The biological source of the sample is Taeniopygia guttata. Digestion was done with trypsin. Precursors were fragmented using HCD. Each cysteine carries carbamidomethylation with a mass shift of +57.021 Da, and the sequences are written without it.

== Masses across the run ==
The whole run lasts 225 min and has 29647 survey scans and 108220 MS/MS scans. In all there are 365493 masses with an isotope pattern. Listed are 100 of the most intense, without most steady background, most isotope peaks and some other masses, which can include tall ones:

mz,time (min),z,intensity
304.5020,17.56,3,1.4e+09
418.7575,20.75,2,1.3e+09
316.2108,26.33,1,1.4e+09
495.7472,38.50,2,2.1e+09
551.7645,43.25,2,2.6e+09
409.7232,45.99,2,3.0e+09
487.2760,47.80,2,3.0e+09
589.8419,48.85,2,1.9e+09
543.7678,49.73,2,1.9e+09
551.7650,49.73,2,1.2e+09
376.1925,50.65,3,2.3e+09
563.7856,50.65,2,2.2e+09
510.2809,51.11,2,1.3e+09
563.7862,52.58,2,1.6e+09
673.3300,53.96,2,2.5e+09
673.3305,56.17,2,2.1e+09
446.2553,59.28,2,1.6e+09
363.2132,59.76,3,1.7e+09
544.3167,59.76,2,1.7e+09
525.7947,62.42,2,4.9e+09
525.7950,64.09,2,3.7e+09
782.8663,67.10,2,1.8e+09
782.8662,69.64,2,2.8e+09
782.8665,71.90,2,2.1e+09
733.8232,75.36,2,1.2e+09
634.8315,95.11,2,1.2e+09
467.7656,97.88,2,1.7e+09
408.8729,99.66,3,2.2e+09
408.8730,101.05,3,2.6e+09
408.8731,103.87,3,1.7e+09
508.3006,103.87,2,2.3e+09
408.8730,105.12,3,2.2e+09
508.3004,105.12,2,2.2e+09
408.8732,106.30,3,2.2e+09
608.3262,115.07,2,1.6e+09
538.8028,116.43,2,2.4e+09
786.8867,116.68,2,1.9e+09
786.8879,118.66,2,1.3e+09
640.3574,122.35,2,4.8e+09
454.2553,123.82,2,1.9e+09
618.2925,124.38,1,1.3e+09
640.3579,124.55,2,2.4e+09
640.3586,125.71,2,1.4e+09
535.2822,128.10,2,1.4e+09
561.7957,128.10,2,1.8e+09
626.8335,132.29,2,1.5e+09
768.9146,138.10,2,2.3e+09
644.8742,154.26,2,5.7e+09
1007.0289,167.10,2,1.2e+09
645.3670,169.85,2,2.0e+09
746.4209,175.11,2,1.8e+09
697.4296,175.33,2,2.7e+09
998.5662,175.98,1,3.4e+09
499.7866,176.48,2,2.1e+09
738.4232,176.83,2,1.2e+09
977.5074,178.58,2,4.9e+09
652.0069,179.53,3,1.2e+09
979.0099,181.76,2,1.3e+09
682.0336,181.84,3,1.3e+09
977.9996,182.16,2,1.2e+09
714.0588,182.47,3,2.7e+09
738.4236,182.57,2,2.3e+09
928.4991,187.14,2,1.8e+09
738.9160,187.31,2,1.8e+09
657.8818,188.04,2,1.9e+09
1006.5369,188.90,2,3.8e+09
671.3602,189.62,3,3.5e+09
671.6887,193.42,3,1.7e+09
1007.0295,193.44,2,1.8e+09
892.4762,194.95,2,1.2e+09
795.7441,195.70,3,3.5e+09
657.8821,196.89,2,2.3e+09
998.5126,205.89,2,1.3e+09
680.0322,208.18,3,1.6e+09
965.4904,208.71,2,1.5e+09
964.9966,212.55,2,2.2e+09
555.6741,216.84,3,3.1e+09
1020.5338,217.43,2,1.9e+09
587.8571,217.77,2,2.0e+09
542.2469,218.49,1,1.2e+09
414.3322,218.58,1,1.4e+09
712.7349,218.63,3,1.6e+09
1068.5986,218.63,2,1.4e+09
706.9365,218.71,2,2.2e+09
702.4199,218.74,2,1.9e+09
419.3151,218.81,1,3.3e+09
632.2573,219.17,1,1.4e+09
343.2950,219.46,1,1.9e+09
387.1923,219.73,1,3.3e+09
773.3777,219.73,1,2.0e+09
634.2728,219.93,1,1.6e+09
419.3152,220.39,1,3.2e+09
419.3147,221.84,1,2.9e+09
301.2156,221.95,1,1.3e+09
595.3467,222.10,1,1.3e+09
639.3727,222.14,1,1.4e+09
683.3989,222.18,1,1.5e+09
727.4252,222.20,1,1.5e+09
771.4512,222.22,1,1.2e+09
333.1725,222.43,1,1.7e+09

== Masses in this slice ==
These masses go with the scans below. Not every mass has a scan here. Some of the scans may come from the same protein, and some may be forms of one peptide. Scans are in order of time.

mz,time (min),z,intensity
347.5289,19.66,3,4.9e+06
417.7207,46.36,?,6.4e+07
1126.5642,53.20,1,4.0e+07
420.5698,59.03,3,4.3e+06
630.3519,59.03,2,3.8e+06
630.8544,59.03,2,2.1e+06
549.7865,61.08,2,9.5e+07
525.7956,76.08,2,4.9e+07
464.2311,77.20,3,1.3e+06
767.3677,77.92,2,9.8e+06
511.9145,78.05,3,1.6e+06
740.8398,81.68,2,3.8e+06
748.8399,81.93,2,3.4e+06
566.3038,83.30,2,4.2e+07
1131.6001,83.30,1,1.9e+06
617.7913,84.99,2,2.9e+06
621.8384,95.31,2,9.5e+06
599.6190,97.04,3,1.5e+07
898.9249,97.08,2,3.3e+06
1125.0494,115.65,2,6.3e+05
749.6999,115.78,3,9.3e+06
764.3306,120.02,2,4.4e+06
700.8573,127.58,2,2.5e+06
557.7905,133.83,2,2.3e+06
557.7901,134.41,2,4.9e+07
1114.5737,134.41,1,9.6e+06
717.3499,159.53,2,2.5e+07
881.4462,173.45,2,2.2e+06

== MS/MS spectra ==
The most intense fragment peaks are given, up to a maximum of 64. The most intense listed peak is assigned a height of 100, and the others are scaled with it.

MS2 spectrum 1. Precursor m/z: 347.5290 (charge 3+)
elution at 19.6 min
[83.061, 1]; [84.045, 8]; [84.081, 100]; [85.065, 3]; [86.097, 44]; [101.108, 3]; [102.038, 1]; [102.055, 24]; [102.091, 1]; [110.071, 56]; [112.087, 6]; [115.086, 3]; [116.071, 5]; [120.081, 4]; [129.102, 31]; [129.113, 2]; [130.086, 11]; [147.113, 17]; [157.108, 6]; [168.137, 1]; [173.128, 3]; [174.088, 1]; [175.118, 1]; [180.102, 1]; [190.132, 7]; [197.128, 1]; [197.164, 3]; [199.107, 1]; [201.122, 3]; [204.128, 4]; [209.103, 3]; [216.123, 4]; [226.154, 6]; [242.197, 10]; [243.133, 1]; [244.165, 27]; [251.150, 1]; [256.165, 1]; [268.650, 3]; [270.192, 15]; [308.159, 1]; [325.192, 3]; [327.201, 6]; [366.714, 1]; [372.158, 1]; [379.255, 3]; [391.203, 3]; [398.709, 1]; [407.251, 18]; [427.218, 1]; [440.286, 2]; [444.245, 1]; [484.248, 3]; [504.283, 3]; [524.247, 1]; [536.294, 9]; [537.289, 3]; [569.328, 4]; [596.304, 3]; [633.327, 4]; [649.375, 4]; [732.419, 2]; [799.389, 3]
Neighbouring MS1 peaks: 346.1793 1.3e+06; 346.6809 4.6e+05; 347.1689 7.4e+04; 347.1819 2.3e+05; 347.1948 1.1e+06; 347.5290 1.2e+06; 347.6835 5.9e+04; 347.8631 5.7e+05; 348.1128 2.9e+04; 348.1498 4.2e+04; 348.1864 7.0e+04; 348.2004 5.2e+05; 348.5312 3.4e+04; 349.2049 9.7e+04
Sequence: RIHELM[Oxidation]PK at M+1
Certainty: 99%
Annotation:
y1 147.11
y2 244.17
y3 391.20
y4 504.28
y5 633.33
b2 270.19
b3 407.25
b3^2+ 204.13
b4 536.29
b4^2+ 268.65
b5 649.38
b5^2+ 325.19
b6^2+ 398.71
y1-H2O 129.10
y1-NH3 130.09
y2-H2O 226.15
y3-CH4SO 327.20
y4-CH4SO 440.29
y5-CH4SO 569.33
y5-H2O^2+ 308.16
b6-CH4SO 732.42
a1 129.11
a2 242.20
a3 379.26
int EL 243.13
int IH 251.15
imm(E-H2O) 84.05
imm(K-NH3) 84.08
imm(L/I) 86.10
imm(K) 101.11
imm(E) 102.06
imm(H) 110.07
imm(R-NH3) 112.09

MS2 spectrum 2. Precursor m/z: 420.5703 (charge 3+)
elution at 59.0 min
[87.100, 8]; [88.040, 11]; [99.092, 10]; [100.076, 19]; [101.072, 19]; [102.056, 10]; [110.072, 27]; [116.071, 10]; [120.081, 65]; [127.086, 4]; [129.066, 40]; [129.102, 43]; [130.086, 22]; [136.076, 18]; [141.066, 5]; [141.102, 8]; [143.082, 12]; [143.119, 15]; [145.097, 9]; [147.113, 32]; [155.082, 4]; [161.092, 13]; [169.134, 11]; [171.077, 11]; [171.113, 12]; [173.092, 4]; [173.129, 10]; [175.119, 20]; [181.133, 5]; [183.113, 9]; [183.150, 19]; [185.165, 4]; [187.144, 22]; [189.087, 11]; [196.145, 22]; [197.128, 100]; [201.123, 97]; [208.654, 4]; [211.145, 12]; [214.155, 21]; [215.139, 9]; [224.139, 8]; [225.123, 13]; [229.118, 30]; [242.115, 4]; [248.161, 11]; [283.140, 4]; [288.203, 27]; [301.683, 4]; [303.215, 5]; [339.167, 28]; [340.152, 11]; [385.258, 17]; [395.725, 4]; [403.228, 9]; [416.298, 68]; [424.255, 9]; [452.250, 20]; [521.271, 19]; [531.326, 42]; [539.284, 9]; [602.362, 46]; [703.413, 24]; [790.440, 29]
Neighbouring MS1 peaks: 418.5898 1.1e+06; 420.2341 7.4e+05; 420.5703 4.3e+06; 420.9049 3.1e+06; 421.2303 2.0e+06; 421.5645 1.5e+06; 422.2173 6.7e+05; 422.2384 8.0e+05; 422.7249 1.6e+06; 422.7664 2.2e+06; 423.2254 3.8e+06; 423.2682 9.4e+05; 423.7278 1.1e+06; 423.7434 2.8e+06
Sequence: QIDLSTADLRK
Certainty: 99%
Annotation:
y1 147.11
y2 303.22
y3 416.30
y3^2+ 208.65
y4 531.33
y5 602.36
y5^2+ 301.68
y6 703.41
y7 790.44
y7^2+ 395.73
y1-H2O 129.10
y1-NH3 130.09
b2-H2O 224.14
b2-NH3 225.12
b3-H2O 339.17
b3-NH3 340.15
b4-H2O 452.25
b5-H2O 539.28
a1 101.07
a2 214.16
imm(D) 88.04

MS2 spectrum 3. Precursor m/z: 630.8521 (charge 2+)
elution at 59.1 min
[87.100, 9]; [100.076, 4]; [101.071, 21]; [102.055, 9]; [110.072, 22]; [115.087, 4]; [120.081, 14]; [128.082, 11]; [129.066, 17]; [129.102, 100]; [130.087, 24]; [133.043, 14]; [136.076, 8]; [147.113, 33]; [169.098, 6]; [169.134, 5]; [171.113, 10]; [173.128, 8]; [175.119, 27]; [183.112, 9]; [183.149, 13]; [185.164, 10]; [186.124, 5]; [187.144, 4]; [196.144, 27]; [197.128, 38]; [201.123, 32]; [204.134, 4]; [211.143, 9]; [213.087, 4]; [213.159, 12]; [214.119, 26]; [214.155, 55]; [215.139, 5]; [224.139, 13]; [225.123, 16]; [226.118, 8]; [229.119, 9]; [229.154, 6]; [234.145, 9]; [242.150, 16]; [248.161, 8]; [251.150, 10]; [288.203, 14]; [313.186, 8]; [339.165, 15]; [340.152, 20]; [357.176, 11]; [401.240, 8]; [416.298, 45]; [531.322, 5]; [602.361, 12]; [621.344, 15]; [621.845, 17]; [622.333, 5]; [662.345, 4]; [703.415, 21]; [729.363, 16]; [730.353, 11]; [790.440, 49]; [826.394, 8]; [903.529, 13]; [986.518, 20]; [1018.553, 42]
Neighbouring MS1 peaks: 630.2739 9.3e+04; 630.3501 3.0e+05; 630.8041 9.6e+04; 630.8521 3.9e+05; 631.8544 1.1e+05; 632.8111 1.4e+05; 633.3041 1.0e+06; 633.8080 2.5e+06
Sequence: QIDLSTADLRK at M+1
Certainty: 99%
Annotation:
y1 147.11
y3 416.30
y4 531.32
y5 602.36
y6 703.42
y7 790.44
y8 903.53
y9 1018.55
b2 242.15
b3 357.18
y1-H2O 129.10
y1-NH3 130.09
b2-H2O 224.14
b2-NH3 225.12
b3-H2O 339.17
b3-NH3 340.15
b8-H2O 826.39
a1 101.07
a2 214.16
precursor-H2O^2+ 621.34
precursor-NH3^2+ 621.85
int LS-CO 173.13
int LS-H2O 183.11
int LS 201.12
int ID 229.12

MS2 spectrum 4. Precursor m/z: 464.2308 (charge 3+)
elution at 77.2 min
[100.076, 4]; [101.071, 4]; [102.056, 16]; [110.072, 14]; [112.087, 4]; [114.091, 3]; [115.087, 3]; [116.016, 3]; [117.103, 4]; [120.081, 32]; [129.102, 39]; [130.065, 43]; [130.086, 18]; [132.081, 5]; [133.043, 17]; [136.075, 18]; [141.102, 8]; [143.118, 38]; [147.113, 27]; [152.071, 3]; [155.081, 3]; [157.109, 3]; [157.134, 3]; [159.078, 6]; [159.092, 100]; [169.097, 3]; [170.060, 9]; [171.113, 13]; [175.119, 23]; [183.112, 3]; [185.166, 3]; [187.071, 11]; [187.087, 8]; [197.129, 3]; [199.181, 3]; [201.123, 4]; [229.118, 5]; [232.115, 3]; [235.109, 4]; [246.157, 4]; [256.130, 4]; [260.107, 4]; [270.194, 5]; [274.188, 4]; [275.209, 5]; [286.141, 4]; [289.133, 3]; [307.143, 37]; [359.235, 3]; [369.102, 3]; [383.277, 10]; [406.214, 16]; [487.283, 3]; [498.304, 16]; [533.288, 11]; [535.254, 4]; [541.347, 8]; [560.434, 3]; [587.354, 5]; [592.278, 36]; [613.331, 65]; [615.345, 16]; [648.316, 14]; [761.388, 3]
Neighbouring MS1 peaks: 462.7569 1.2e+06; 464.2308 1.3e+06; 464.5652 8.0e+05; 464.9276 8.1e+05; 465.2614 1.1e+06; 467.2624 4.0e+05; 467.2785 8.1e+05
Sequence: RILDDWGEVCK
Certainty: 99%
Annotation:
y1 147.11
y2 307.14
y3 406.21
y4 535.25
y5 592.28
b2 270.19
b3 383.28
b4 498.30
b5 613.33
y1-H2O 129.10
y1-NH3 130.09
y2-H2O 289.13
int GE-CO 159.08
int GE 187.07
int LD-CO 201.12
int LD 229.12
int VC 260.11
int GEV 286.14
imm(E) 102.06
imm(R-NH3) 112.09
imm(C(cam)) 133.04
imm(W) 159.09

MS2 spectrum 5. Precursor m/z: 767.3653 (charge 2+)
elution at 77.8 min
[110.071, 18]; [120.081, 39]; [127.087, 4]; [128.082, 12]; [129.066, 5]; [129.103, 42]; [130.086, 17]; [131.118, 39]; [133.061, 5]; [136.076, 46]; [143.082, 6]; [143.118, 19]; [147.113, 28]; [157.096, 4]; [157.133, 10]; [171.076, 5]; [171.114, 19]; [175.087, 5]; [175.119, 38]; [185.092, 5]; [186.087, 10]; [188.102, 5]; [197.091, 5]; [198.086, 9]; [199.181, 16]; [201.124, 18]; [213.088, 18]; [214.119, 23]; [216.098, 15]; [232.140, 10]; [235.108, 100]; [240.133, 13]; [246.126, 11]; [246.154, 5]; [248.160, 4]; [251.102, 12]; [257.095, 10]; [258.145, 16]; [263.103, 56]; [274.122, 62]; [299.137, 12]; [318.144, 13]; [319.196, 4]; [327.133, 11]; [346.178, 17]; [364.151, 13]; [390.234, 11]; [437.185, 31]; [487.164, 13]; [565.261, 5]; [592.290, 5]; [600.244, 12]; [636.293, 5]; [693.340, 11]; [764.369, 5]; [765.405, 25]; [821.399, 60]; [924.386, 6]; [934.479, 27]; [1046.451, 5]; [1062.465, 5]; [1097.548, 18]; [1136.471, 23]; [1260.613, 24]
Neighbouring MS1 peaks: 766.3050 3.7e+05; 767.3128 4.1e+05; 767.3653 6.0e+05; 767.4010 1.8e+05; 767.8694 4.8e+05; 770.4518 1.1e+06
Sequence: LCYYIGATSDAATK
Certainty: 99%
Annotation:
y1 147.11
y2 248.16
y3 319.20
y4 390.23
y6 592.29
y7 693.34
y8 764.37
y9 821.40
y10 934.48
y11 1097.55
y12 1260.61
b2 274.12
b3 437.19
b4 600.24
y1-H2O 129.10
y1-NH3 130.09
a2 246.13
int CYY 487.16
imm(Y) 136.08

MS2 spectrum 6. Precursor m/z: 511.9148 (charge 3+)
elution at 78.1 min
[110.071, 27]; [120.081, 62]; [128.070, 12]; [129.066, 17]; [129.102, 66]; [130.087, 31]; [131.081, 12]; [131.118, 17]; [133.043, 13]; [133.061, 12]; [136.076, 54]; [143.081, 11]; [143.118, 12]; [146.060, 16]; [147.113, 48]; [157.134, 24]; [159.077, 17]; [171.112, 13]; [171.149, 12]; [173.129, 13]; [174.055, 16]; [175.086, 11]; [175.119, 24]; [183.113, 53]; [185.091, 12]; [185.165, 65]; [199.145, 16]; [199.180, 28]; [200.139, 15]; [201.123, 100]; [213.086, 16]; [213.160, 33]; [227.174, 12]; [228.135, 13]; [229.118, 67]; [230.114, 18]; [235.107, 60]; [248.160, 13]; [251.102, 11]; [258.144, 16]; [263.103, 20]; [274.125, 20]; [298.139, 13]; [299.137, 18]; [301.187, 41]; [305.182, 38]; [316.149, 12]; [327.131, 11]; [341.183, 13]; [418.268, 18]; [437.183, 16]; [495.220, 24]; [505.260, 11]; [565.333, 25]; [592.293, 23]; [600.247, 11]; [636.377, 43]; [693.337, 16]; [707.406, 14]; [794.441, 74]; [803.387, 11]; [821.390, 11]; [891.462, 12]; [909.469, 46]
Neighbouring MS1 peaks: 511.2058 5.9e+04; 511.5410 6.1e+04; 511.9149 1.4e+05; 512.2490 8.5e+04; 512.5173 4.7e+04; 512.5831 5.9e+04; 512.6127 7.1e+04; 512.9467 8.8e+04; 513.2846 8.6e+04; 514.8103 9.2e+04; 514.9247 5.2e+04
The same neutral mass as scan 5, in a different charge state and at about the same time. The peaks in common include scan 5's b2, b3, b4, y1, y2, y6, y7 and y9.
Sequence: LCYYIGATSDAATK
Certainty: 99%
Annotation:
y1 147.11
y2 248.16
y5 505.26
y6 592.29
y7 693.34
y9 821.39
b2 274.13
b3 437.18
b4 600.25
y1-H2O 129.10
y1-NH3 130.09
y3-H2O 301.19
y9-H2O 803.39
imm(C(cam)) 133.04
imm(Y) 136.08

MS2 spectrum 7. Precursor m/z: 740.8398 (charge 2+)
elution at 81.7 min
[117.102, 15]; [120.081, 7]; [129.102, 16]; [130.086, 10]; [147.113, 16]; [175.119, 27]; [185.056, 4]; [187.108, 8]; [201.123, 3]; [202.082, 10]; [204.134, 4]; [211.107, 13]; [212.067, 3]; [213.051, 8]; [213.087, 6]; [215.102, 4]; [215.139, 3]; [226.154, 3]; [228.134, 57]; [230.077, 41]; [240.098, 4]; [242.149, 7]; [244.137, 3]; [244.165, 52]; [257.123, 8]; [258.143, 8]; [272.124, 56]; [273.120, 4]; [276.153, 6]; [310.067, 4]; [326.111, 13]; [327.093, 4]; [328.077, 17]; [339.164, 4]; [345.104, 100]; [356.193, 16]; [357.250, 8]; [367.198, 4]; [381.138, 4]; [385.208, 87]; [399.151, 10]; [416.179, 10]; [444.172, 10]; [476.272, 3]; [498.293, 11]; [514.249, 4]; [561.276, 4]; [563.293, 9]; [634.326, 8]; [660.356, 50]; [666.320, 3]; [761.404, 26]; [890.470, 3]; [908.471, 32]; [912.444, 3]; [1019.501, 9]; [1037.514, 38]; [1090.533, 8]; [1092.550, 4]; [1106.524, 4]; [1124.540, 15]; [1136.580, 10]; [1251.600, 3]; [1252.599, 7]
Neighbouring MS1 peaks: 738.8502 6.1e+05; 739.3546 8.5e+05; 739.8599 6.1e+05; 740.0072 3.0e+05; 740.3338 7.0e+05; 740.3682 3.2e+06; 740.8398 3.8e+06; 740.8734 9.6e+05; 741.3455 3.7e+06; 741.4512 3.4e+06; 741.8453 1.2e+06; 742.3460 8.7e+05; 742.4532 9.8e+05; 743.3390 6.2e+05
Sequence: DNDVEFTPSSIEK
Certainty: 90%
Annotation:
y1 147.11
y2 276.15
y4 476.27
y6 660.36
y7 761.40
y8 908.47
y9 1037.51
y10 1136.58
y11 1251.60
b2 230.08
b3 345.10
b4 444.17
y1-H2O 129.10
y1-NH3 130.09
y2-H2O 258.14
y9-H2O 1019.50
b2-H2O 212.07
b2-NH3 213.05
b3-H2O 327.09
b3-NH3 328.08
a2 202.08
a4 416.18
int DV-CO 187.11
int SI 201.12
int DV 215.10
int PSS 272.12
int PSSI 385.21
int PSSIE 514.25
imm(F) 120.08

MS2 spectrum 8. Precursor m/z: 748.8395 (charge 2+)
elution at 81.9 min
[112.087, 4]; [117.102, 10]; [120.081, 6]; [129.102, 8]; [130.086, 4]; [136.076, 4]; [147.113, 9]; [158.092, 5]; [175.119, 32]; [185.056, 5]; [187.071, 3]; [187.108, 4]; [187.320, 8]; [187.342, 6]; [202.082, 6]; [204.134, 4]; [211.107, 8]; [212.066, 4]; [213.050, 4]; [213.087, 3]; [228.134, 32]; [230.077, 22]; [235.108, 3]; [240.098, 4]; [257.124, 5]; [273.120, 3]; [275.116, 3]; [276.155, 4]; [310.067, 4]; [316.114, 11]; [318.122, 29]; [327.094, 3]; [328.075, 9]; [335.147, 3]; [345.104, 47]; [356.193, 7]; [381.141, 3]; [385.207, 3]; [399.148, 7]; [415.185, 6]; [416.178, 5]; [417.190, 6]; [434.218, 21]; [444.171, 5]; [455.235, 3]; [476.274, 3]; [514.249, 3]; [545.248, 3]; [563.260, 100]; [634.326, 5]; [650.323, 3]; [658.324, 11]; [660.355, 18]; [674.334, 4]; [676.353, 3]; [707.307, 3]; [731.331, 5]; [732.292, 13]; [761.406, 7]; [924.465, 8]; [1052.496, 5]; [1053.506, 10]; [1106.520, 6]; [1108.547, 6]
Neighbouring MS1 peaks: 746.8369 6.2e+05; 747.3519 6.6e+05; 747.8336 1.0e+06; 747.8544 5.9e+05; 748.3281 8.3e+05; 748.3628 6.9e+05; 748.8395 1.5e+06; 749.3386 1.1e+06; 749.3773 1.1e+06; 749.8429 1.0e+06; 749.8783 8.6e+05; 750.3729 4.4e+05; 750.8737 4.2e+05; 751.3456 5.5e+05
Sequence: no confident match

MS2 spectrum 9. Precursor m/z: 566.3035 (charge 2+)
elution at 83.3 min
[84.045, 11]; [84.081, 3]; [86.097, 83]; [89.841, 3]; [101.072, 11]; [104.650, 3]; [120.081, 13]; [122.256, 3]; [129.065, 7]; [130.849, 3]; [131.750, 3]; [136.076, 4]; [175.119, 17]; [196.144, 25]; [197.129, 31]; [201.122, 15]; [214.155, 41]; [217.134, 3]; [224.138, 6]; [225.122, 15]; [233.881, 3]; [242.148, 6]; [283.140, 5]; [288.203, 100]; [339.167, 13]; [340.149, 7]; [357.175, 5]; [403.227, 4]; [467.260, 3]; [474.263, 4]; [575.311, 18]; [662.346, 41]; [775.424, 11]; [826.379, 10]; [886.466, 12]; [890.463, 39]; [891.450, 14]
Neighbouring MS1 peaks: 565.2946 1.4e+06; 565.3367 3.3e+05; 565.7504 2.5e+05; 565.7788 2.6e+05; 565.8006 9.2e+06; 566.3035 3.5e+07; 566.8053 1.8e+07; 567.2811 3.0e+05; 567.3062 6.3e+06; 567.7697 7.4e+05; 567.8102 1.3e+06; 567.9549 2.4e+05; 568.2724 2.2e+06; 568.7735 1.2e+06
Against scan 2, this peptide measures about 128.10 Da lighter. Moved by the same mass: that scan's y2 to 175.12 (y1 here), y3 to 288.20 (y2 here), y4 to 403.23 (y3 here), y5 to 474.26 (y4 here), y6 to 575.31 (y5 here).
Sequence: QIDLSTADLR
Certainty: 99%
Annotation:
y1 175.12
y2 288.20
y3 403.23
y4 474.26
y5 575.31
y6 662.35
y7 775.42
y8 890.46
b2 242.15
b3 357.18
b2-H2O 224.14
b2-NH3 225.12
b3-H2O 339.17
b3-NH3 340.15
b8-H2O 826.38
a1 101.07
a2 214.16
int LS 201.12
imm(Q-NH3) 84.05
imm(L/I) 86.10

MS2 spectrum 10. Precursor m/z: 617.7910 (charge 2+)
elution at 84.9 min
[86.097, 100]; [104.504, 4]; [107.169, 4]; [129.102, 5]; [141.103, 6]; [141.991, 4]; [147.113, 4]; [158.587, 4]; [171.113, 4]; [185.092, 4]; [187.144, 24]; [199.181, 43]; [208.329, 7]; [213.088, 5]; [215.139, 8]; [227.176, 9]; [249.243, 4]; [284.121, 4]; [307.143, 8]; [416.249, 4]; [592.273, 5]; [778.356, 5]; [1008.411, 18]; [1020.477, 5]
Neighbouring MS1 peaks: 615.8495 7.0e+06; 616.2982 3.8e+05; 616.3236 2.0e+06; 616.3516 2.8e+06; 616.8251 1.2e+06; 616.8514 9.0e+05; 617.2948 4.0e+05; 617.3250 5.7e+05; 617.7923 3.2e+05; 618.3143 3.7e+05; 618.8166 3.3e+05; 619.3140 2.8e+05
Against scan 4, the neutral mass is about 156.10 Da lighter. The peaks in common include that scan's y1, y2 and y5. Shifted by that mass: that scan's b3 to 227.18 (b2 here).
Sequence: ILDDWGEVCK
Certainty: 99%
Annotation:
y1 147.11
y2 307.14
y5 592.27
y6 778.36
y8 1008.41
b2 227.18
y1-H2O 129.10
a2 199.18
imm(L/I) 86.10

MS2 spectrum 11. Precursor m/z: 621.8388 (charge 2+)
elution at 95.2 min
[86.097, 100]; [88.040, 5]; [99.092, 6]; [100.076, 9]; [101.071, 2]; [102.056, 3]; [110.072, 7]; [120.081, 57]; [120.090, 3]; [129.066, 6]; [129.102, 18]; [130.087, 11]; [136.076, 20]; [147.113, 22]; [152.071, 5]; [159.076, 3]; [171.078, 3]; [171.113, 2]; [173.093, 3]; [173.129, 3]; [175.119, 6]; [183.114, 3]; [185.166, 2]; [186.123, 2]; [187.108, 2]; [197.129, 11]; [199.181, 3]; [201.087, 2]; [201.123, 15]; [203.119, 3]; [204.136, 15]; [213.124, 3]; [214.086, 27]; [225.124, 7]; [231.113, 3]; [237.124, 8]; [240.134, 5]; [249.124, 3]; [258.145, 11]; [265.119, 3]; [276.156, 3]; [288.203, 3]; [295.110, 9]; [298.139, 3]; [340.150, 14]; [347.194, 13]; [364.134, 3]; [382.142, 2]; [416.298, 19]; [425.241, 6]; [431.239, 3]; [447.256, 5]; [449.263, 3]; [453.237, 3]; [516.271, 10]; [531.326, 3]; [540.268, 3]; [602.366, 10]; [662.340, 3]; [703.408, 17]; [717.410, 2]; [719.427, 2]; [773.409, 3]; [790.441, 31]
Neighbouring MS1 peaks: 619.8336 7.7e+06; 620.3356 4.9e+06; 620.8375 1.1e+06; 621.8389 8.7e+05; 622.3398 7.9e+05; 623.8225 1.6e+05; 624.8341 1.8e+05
Relative to scan 2, the neutral mass is about 17.03 Da lighter. Recurring here: scan 2's y1, y3, y4, y5, y6 and y7.
Sequence: [Gln->pyro-Glu]-QIDLSTADLRK
Certainty: 99%
Annotation:
y1 147.11
y3 416.30
y4 531.33
y5 602.37
y6 703.41
y7 790.44
b2 225.12
b3 340.15
b4 453.24
b5 540.27
y1-H2O 129.10
y1-NH3 130.09
y7-NH3 773.41
a2 197.13
a4 425.24
int TA 173.09
int LS-CO 173.13
int LS-H2O 183.11
int LS 201.12
imm(L/I) 86.10
imm(D) 88.04
imm(Q) 101.07

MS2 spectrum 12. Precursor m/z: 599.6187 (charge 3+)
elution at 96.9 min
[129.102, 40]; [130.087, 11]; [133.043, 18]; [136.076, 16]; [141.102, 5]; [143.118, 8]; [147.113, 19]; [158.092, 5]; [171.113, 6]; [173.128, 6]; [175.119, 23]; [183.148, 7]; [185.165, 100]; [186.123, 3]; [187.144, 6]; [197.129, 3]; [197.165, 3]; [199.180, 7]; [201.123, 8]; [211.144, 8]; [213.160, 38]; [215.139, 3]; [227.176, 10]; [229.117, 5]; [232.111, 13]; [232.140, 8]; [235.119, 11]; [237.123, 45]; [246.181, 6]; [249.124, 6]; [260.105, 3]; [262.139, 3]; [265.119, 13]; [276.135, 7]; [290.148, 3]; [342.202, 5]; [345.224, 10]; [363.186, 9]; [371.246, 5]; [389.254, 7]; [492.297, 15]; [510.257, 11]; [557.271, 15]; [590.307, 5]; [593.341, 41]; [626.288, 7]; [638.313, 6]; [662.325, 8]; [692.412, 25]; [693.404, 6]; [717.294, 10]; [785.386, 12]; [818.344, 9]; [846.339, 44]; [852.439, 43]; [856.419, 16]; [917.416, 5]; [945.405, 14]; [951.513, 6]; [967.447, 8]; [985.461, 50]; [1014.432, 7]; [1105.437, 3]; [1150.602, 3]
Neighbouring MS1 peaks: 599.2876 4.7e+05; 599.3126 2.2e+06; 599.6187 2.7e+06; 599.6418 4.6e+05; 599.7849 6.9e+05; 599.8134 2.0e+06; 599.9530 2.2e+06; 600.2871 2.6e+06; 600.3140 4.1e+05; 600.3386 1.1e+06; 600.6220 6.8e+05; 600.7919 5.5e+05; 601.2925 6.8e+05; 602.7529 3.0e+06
Sequence: LRDGDCEVCVTFLGR
Certainty: 99%
Annotation:
y1 175.12
y2 232.14
y3 345.22
y4 492.30
y5 593.34
y6 692.41
y7 852.44
y8 951.51
b5 557.27
b6 717.29
b7 846.34
b8 945.41
b9 1105.44
y1-NH3 158.09
a7 818.34
a8 917.42
imm(C(cam)) 133.04

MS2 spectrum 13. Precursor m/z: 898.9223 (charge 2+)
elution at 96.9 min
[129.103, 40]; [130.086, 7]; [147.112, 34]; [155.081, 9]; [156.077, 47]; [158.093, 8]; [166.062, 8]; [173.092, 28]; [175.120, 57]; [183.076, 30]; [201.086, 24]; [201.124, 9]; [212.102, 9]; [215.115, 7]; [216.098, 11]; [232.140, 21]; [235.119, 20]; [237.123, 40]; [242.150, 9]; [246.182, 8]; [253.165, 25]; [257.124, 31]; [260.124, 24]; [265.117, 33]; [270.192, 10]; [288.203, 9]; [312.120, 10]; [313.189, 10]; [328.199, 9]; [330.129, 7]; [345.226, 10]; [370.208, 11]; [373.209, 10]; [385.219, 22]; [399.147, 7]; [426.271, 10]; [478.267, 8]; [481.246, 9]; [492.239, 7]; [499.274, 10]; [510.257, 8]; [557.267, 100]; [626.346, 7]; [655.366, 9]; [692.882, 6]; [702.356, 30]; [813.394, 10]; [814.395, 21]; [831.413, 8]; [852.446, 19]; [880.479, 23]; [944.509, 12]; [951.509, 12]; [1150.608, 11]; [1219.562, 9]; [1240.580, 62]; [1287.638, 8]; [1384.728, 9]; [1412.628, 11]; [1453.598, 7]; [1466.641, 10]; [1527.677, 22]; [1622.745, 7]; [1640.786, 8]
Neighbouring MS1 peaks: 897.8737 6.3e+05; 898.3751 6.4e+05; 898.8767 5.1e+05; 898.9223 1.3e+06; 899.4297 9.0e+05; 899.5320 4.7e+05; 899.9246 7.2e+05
Same neutral mass as scan 12, in a different charge state and at about the same time. Recurring here: scan 12's b5, y1, y2, y3, y7 and y8.
Sequence: LRDGDCEVCVTFLGR
Certainty: 99%
Annotation:
y1 175.12
y2 232.14
y3 345.23
y7 852.45
y8 951.51
y10 1240.58
y12 1412.63
y13 1527.68
b2 270.19
b3 385.22
b5 557.27
b14 1622.75
y1-NH3 158.09
y2-NH3 215.12
y3-NH3 328.20
b2-NH3 253.17

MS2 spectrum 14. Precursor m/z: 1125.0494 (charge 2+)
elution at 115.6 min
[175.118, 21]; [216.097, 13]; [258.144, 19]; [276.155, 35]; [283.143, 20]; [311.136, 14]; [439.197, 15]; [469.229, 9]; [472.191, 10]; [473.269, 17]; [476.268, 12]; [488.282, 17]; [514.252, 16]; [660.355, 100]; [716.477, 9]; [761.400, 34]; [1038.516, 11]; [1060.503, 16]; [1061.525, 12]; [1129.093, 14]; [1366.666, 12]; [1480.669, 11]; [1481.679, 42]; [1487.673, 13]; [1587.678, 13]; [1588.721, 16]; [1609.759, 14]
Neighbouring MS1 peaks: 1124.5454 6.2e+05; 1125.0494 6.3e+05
Sequence: FYQSLKDNDVEFTPSSIEK at M+2
Certainty: 80%
Also possible: FYQSLKDN[Deamidated]DVEFTPSSIEK at M+1 (10%)
Annotation under the best match:
y2 276.16
y4 476.27
y6 660.36
y7 761.40
y13 1480.67
b2 311.14
b3 439.20
y2-H2O 258.14
a2 283.14
int QS 216.10
int PSSIE 514.25
y13 isotope 1481.68

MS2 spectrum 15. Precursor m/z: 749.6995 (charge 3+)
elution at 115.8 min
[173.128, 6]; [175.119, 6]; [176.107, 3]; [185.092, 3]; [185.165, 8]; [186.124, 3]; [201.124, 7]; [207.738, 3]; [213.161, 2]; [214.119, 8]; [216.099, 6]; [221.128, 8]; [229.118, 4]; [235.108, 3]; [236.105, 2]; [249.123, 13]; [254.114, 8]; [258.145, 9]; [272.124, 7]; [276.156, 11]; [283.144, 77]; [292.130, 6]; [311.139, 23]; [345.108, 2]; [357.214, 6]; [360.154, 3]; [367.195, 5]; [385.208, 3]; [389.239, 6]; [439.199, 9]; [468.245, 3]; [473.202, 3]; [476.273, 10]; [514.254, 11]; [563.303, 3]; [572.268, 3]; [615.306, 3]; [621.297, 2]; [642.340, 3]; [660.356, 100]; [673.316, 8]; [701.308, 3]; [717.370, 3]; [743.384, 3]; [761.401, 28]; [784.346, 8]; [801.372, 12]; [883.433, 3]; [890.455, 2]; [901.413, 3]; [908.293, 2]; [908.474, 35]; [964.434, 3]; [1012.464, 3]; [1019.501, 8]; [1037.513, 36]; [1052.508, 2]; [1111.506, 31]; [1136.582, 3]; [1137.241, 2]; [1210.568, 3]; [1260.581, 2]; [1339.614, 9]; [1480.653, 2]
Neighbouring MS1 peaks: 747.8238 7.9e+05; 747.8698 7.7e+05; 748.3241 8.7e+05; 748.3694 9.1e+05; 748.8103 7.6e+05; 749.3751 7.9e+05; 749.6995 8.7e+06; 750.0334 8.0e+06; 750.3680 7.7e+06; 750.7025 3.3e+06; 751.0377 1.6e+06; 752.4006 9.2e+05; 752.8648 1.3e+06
Against scan 7, the neutral mass is about 766.41 Da heavier. Shared peaks include that scan's y2, y4, y6, y7, y8, y9 and y10. Moved by the same mass: scan 7's b3 to 1111.51 (b9 here), b4 to 1210.57 (b10 here).
Sequence: FYQSLKDNDVEFTPSSIEK
Certainty: 99%
Annotation:
y2 276.16
y3 389.24
y4 476.27
y5 563.30
y6 660.36
y7 761.40
y8 908.47
y9 1037.51
y10 1136.58
b2 311.14
b3 439.20
b9 1111.51
b10 1210.57
b11 1339.61
y2-H2O 258.15
y6-H2O 642.34
y8-H2O 890.46
y9-H2O 1019.50
b5-H2O 621.30
a2 283.14
int SL-CO 173.13
int PS 185.09
int SL 201.12
int QS 216.10
int FT-CO 221.13
int VE 229.12
int FT 249.12
int PSS-H2O 254.11
int PSS 272.12
int YQ 292.13
int LKD 357.21
int PSSI 385.21
int KDND 473.20
int PSSIE 514.25

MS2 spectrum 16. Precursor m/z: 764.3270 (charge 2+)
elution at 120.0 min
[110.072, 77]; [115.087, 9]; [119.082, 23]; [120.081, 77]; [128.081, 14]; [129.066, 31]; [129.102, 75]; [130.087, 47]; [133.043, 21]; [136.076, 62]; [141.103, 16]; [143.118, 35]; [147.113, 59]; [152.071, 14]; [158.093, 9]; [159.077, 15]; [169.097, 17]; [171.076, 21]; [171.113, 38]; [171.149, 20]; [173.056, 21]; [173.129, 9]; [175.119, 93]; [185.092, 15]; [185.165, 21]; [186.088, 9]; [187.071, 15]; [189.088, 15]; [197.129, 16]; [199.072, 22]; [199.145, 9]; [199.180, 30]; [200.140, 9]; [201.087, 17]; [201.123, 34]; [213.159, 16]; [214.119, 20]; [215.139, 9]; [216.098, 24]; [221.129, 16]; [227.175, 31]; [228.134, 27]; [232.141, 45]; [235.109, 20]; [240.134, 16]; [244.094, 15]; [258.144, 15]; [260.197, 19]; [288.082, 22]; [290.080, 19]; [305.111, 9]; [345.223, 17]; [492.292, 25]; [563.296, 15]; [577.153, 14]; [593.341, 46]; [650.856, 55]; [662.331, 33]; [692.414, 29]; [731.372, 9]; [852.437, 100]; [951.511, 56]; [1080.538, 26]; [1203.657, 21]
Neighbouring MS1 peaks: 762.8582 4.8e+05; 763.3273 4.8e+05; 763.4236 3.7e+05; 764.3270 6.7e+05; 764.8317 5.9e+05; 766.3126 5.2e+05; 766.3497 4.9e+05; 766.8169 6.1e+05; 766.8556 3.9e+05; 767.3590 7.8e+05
Relative to scan 13, this peptide measures about 269.19 Da lighter. Shared peaks include scan 13's y1, y2, y3, y7 and y8. Shifted by that mass: that scan's b5 to 288.08 (b3 here).
Sequence: DGDCEVCVTFLGR
Certainty: 90%
Annotation:
y1 175.12
y2 232.14
y3 345.22
y4 492.29
y5 593.34
y6 692.41
y7 852.44
y8 951.51
y9 1080.54
b2 173.06
b3 288.08
b5 577.15
y1-NH3 158.09
imm(F) 120.08
imm(C(cam)) 133.04

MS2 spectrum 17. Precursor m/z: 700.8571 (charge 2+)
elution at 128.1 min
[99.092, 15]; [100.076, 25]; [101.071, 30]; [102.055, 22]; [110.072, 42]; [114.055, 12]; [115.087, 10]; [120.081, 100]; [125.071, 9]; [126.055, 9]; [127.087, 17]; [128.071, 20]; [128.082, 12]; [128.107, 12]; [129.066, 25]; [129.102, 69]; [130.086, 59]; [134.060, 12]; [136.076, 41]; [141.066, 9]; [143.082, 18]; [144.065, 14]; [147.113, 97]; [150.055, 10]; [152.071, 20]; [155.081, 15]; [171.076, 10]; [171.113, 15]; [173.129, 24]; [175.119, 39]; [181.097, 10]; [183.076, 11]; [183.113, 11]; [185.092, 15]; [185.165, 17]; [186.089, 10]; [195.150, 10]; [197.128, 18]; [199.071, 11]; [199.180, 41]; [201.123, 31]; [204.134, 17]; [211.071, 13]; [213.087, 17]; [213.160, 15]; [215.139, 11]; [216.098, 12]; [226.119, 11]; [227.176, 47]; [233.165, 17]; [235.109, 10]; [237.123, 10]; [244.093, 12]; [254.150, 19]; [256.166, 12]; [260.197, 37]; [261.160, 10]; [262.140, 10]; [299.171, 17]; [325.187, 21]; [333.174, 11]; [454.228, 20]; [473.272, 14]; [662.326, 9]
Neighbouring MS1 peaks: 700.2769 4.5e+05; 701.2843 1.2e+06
Sequence: no reliable match

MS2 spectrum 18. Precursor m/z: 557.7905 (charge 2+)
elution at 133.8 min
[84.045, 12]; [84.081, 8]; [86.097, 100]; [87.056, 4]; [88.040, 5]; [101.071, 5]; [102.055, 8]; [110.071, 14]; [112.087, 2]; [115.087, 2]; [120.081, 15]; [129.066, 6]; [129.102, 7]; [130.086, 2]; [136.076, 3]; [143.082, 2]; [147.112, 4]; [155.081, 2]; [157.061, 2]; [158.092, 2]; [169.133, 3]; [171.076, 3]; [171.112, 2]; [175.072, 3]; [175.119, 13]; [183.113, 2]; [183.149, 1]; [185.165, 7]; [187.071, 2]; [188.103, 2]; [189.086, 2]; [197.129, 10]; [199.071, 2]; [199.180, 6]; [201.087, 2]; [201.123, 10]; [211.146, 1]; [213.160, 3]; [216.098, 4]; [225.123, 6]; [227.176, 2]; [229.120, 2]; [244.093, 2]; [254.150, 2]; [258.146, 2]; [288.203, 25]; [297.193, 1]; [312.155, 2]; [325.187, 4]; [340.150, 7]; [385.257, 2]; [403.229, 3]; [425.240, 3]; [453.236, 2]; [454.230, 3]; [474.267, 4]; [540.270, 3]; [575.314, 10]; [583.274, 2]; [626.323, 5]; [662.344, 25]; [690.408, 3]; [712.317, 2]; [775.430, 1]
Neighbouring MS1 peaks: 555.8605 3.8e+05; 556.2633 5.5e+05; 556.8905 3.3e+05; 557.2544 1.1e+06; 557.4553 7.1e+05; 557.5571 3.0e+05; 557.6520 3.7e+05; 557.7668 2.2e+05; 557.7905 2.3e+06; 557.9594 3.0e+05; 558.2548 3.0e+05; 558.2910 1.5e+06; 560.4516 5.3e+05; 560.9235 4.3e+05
Compared with scan 9, this peptide measures about 17.03 Da lighter. Shared peaks include scan 9's y1, y2, y3, y4, y5, y6 and y7. Shifted by that mass: that scan's b2 to 225.12, b3 to 340.15.
Sequence: [Gln->pyro-Glu]-QIDLSTADLR
Certainty: 99%
Annotation:
y1 175.12
y2 288.20
y3 403.23
y4 474.27
y5 575.31
y6 662.34
y7 775.43
b2 225.12
b3 340.15
b4 453.24
b5 540.27
y1-NH3 158.09
a1 84.05
a2 197.13
a3 312.16
a4 425.24
int ST-H2O 171.08
int LS-H2O 183.11
int AD 187.07
int ST 189.09
int LS 201.12
int ID 229.12
imm(L/I) 86.10
imm(D) 88.04
imm(Q) 101.07
imm(R-NH3) 112.09

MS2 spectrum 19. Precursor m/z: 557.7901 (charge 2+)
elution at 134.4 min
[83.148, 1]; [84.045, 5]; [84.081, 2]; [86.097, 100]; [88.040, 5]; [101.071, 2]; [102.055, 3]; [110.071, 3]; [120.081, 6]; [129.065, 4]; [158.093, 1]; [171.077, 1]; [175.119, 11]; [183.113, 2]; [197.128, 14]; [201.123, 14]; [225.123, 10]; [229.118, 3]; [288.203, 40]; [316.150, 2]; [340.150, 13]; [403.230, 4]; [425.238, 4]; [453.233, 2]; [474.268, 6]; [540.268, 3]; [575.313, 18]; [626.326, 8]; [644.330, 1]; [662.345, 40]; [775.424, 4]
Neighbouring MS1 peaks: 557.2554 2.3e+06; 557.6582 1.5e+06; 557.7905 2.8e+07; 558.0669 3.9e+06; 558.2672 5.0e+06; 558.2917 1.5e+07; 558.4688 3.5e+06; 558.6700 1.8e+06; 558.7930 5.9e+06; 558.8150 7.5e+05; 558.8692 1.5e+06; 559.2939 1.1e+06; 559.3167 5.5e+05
Same precursor as scan 18. Shared peaks include that scan's b5, y1, y2, y3, y4, y5, y6 and y7.
Sequence: [Gln->pyro-Glu]-QIDLSTADLR
Certainty: 99%
Annotation:
y1 175.12
y2 288.20
y3 403.23
y4 474.27
y5 575.31
y6 662.35
y7 775.42
b2 225.12
b3 340.15
b4 453.23
b5 540.27
y1-NH3 158.09
y6-H2O 644.33
a1 84.05
a2 197.13
a4 425.24
int LS-H2O 183.11
int LS 201.12
int ID 229.12
int DLS 316.15
imm(L/I) 86.10
imm(D) 88.04
imm(Q) 101.07

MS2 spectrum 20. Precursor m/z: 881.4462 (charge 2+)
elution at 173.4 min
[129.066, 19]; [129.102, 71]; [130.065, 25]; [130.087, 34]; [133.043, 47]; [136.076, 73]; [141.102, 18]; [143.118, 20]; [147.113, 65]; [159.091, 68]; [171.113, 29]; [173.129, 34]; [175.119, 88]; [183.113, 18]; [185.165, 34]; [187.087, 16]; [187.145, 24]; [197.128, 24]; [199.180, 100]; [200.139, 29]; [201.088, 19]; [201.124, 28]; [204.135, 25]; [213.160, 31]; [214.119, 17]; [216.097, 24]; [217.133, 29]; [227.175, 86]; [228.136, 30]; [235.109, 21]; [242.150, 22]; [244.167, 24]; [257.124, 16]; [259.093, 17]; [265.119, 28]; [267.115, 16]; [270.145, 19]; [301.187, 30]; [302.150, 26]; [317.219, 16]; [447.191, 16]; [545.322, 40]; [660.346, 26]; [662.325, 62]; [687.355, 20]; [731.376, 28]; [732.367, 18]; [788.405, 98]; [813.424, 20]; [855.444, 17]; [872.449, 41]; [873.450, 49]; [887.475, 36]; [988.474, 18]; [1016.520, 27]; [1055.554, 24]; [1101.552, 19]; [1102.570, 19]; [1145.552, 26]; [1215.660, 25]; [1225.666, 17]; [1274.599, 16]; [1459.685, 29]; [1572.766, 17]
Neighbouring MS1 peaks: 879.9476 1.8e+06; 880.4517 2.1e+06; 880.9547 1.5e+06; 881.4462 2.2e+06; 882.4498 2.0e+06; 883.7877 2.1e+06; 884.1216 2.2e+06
Sequence: not identified

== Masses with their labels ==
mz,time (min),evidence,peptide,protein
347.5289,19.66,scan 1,RIHELM[Oxidation]PK at M+1,MANF
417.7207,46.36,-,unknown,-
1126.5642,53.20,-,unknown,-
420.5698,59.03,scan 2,QIDLSTADLRK,MANF
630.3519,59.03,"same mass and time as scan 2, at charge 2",QIDLSTADLRK,MANF
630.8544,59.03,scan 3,QIDLSTADLRK at M+1,MANF
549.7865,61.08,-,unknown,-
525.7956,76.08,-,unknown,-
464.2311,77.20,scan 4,RILDDWGEVCK,MANF
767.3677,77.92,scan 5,LCYYIGATSDAATK,MANF
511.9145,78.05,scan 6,LCYYIGATSDAATK,MANF
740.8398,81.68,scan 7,DNDVEFTPSSIEK,MANF
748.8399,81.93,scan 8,unknown,-
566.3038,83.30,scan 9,QIDLSTADLR,MANF
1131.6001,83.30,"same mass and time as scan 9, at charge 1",QIDLSTADLR,MANF
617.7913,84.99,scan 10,ILDDWGEVCK,MANF
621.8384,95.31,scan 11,[Gln->pyro-Glu]-QIDLSTADLRK,MANF
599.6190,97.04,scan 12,LRDGDCEVCVTFLGR,MANF
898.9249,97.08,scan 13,LRDGDCEVCVTFLGR,MANF
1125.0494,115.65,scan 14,FYQSLKDNDVEFTPSSIEK at M+2 (uncertain),MANF
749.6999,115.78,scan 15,FYQSLKDNDVEFTPSSIEK,MANF
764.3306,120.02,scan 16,DGDCEVCVTFLGR,MANF
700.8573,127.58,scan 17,unknown,-
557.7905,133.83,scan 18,[Gln->pyro-Glu]-QIDLSTADLR,MANF
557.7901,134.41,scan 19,[Gln->pyro-Glu]-QIDLSTADLR,MANF
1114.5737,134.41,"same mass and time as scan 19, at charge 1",[Gln->pyro-Glu]-QIDLSTADLR,MANF
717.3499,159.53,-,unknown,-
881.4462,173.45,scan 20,unknown,-

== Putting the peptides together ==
- Scans 1, 2, 3, 4, 5, 6, 7, 9, 10, 11, 12, 13, 14, 15, 16, 18 and 19: 10 peptides of Mesencephalic astrocyte derived neurotrophic factor (MANF, B5FZV3). These scans cover residues 23-56, 72-85, 122-132, 140-150 and 161-168 of its 180 residues.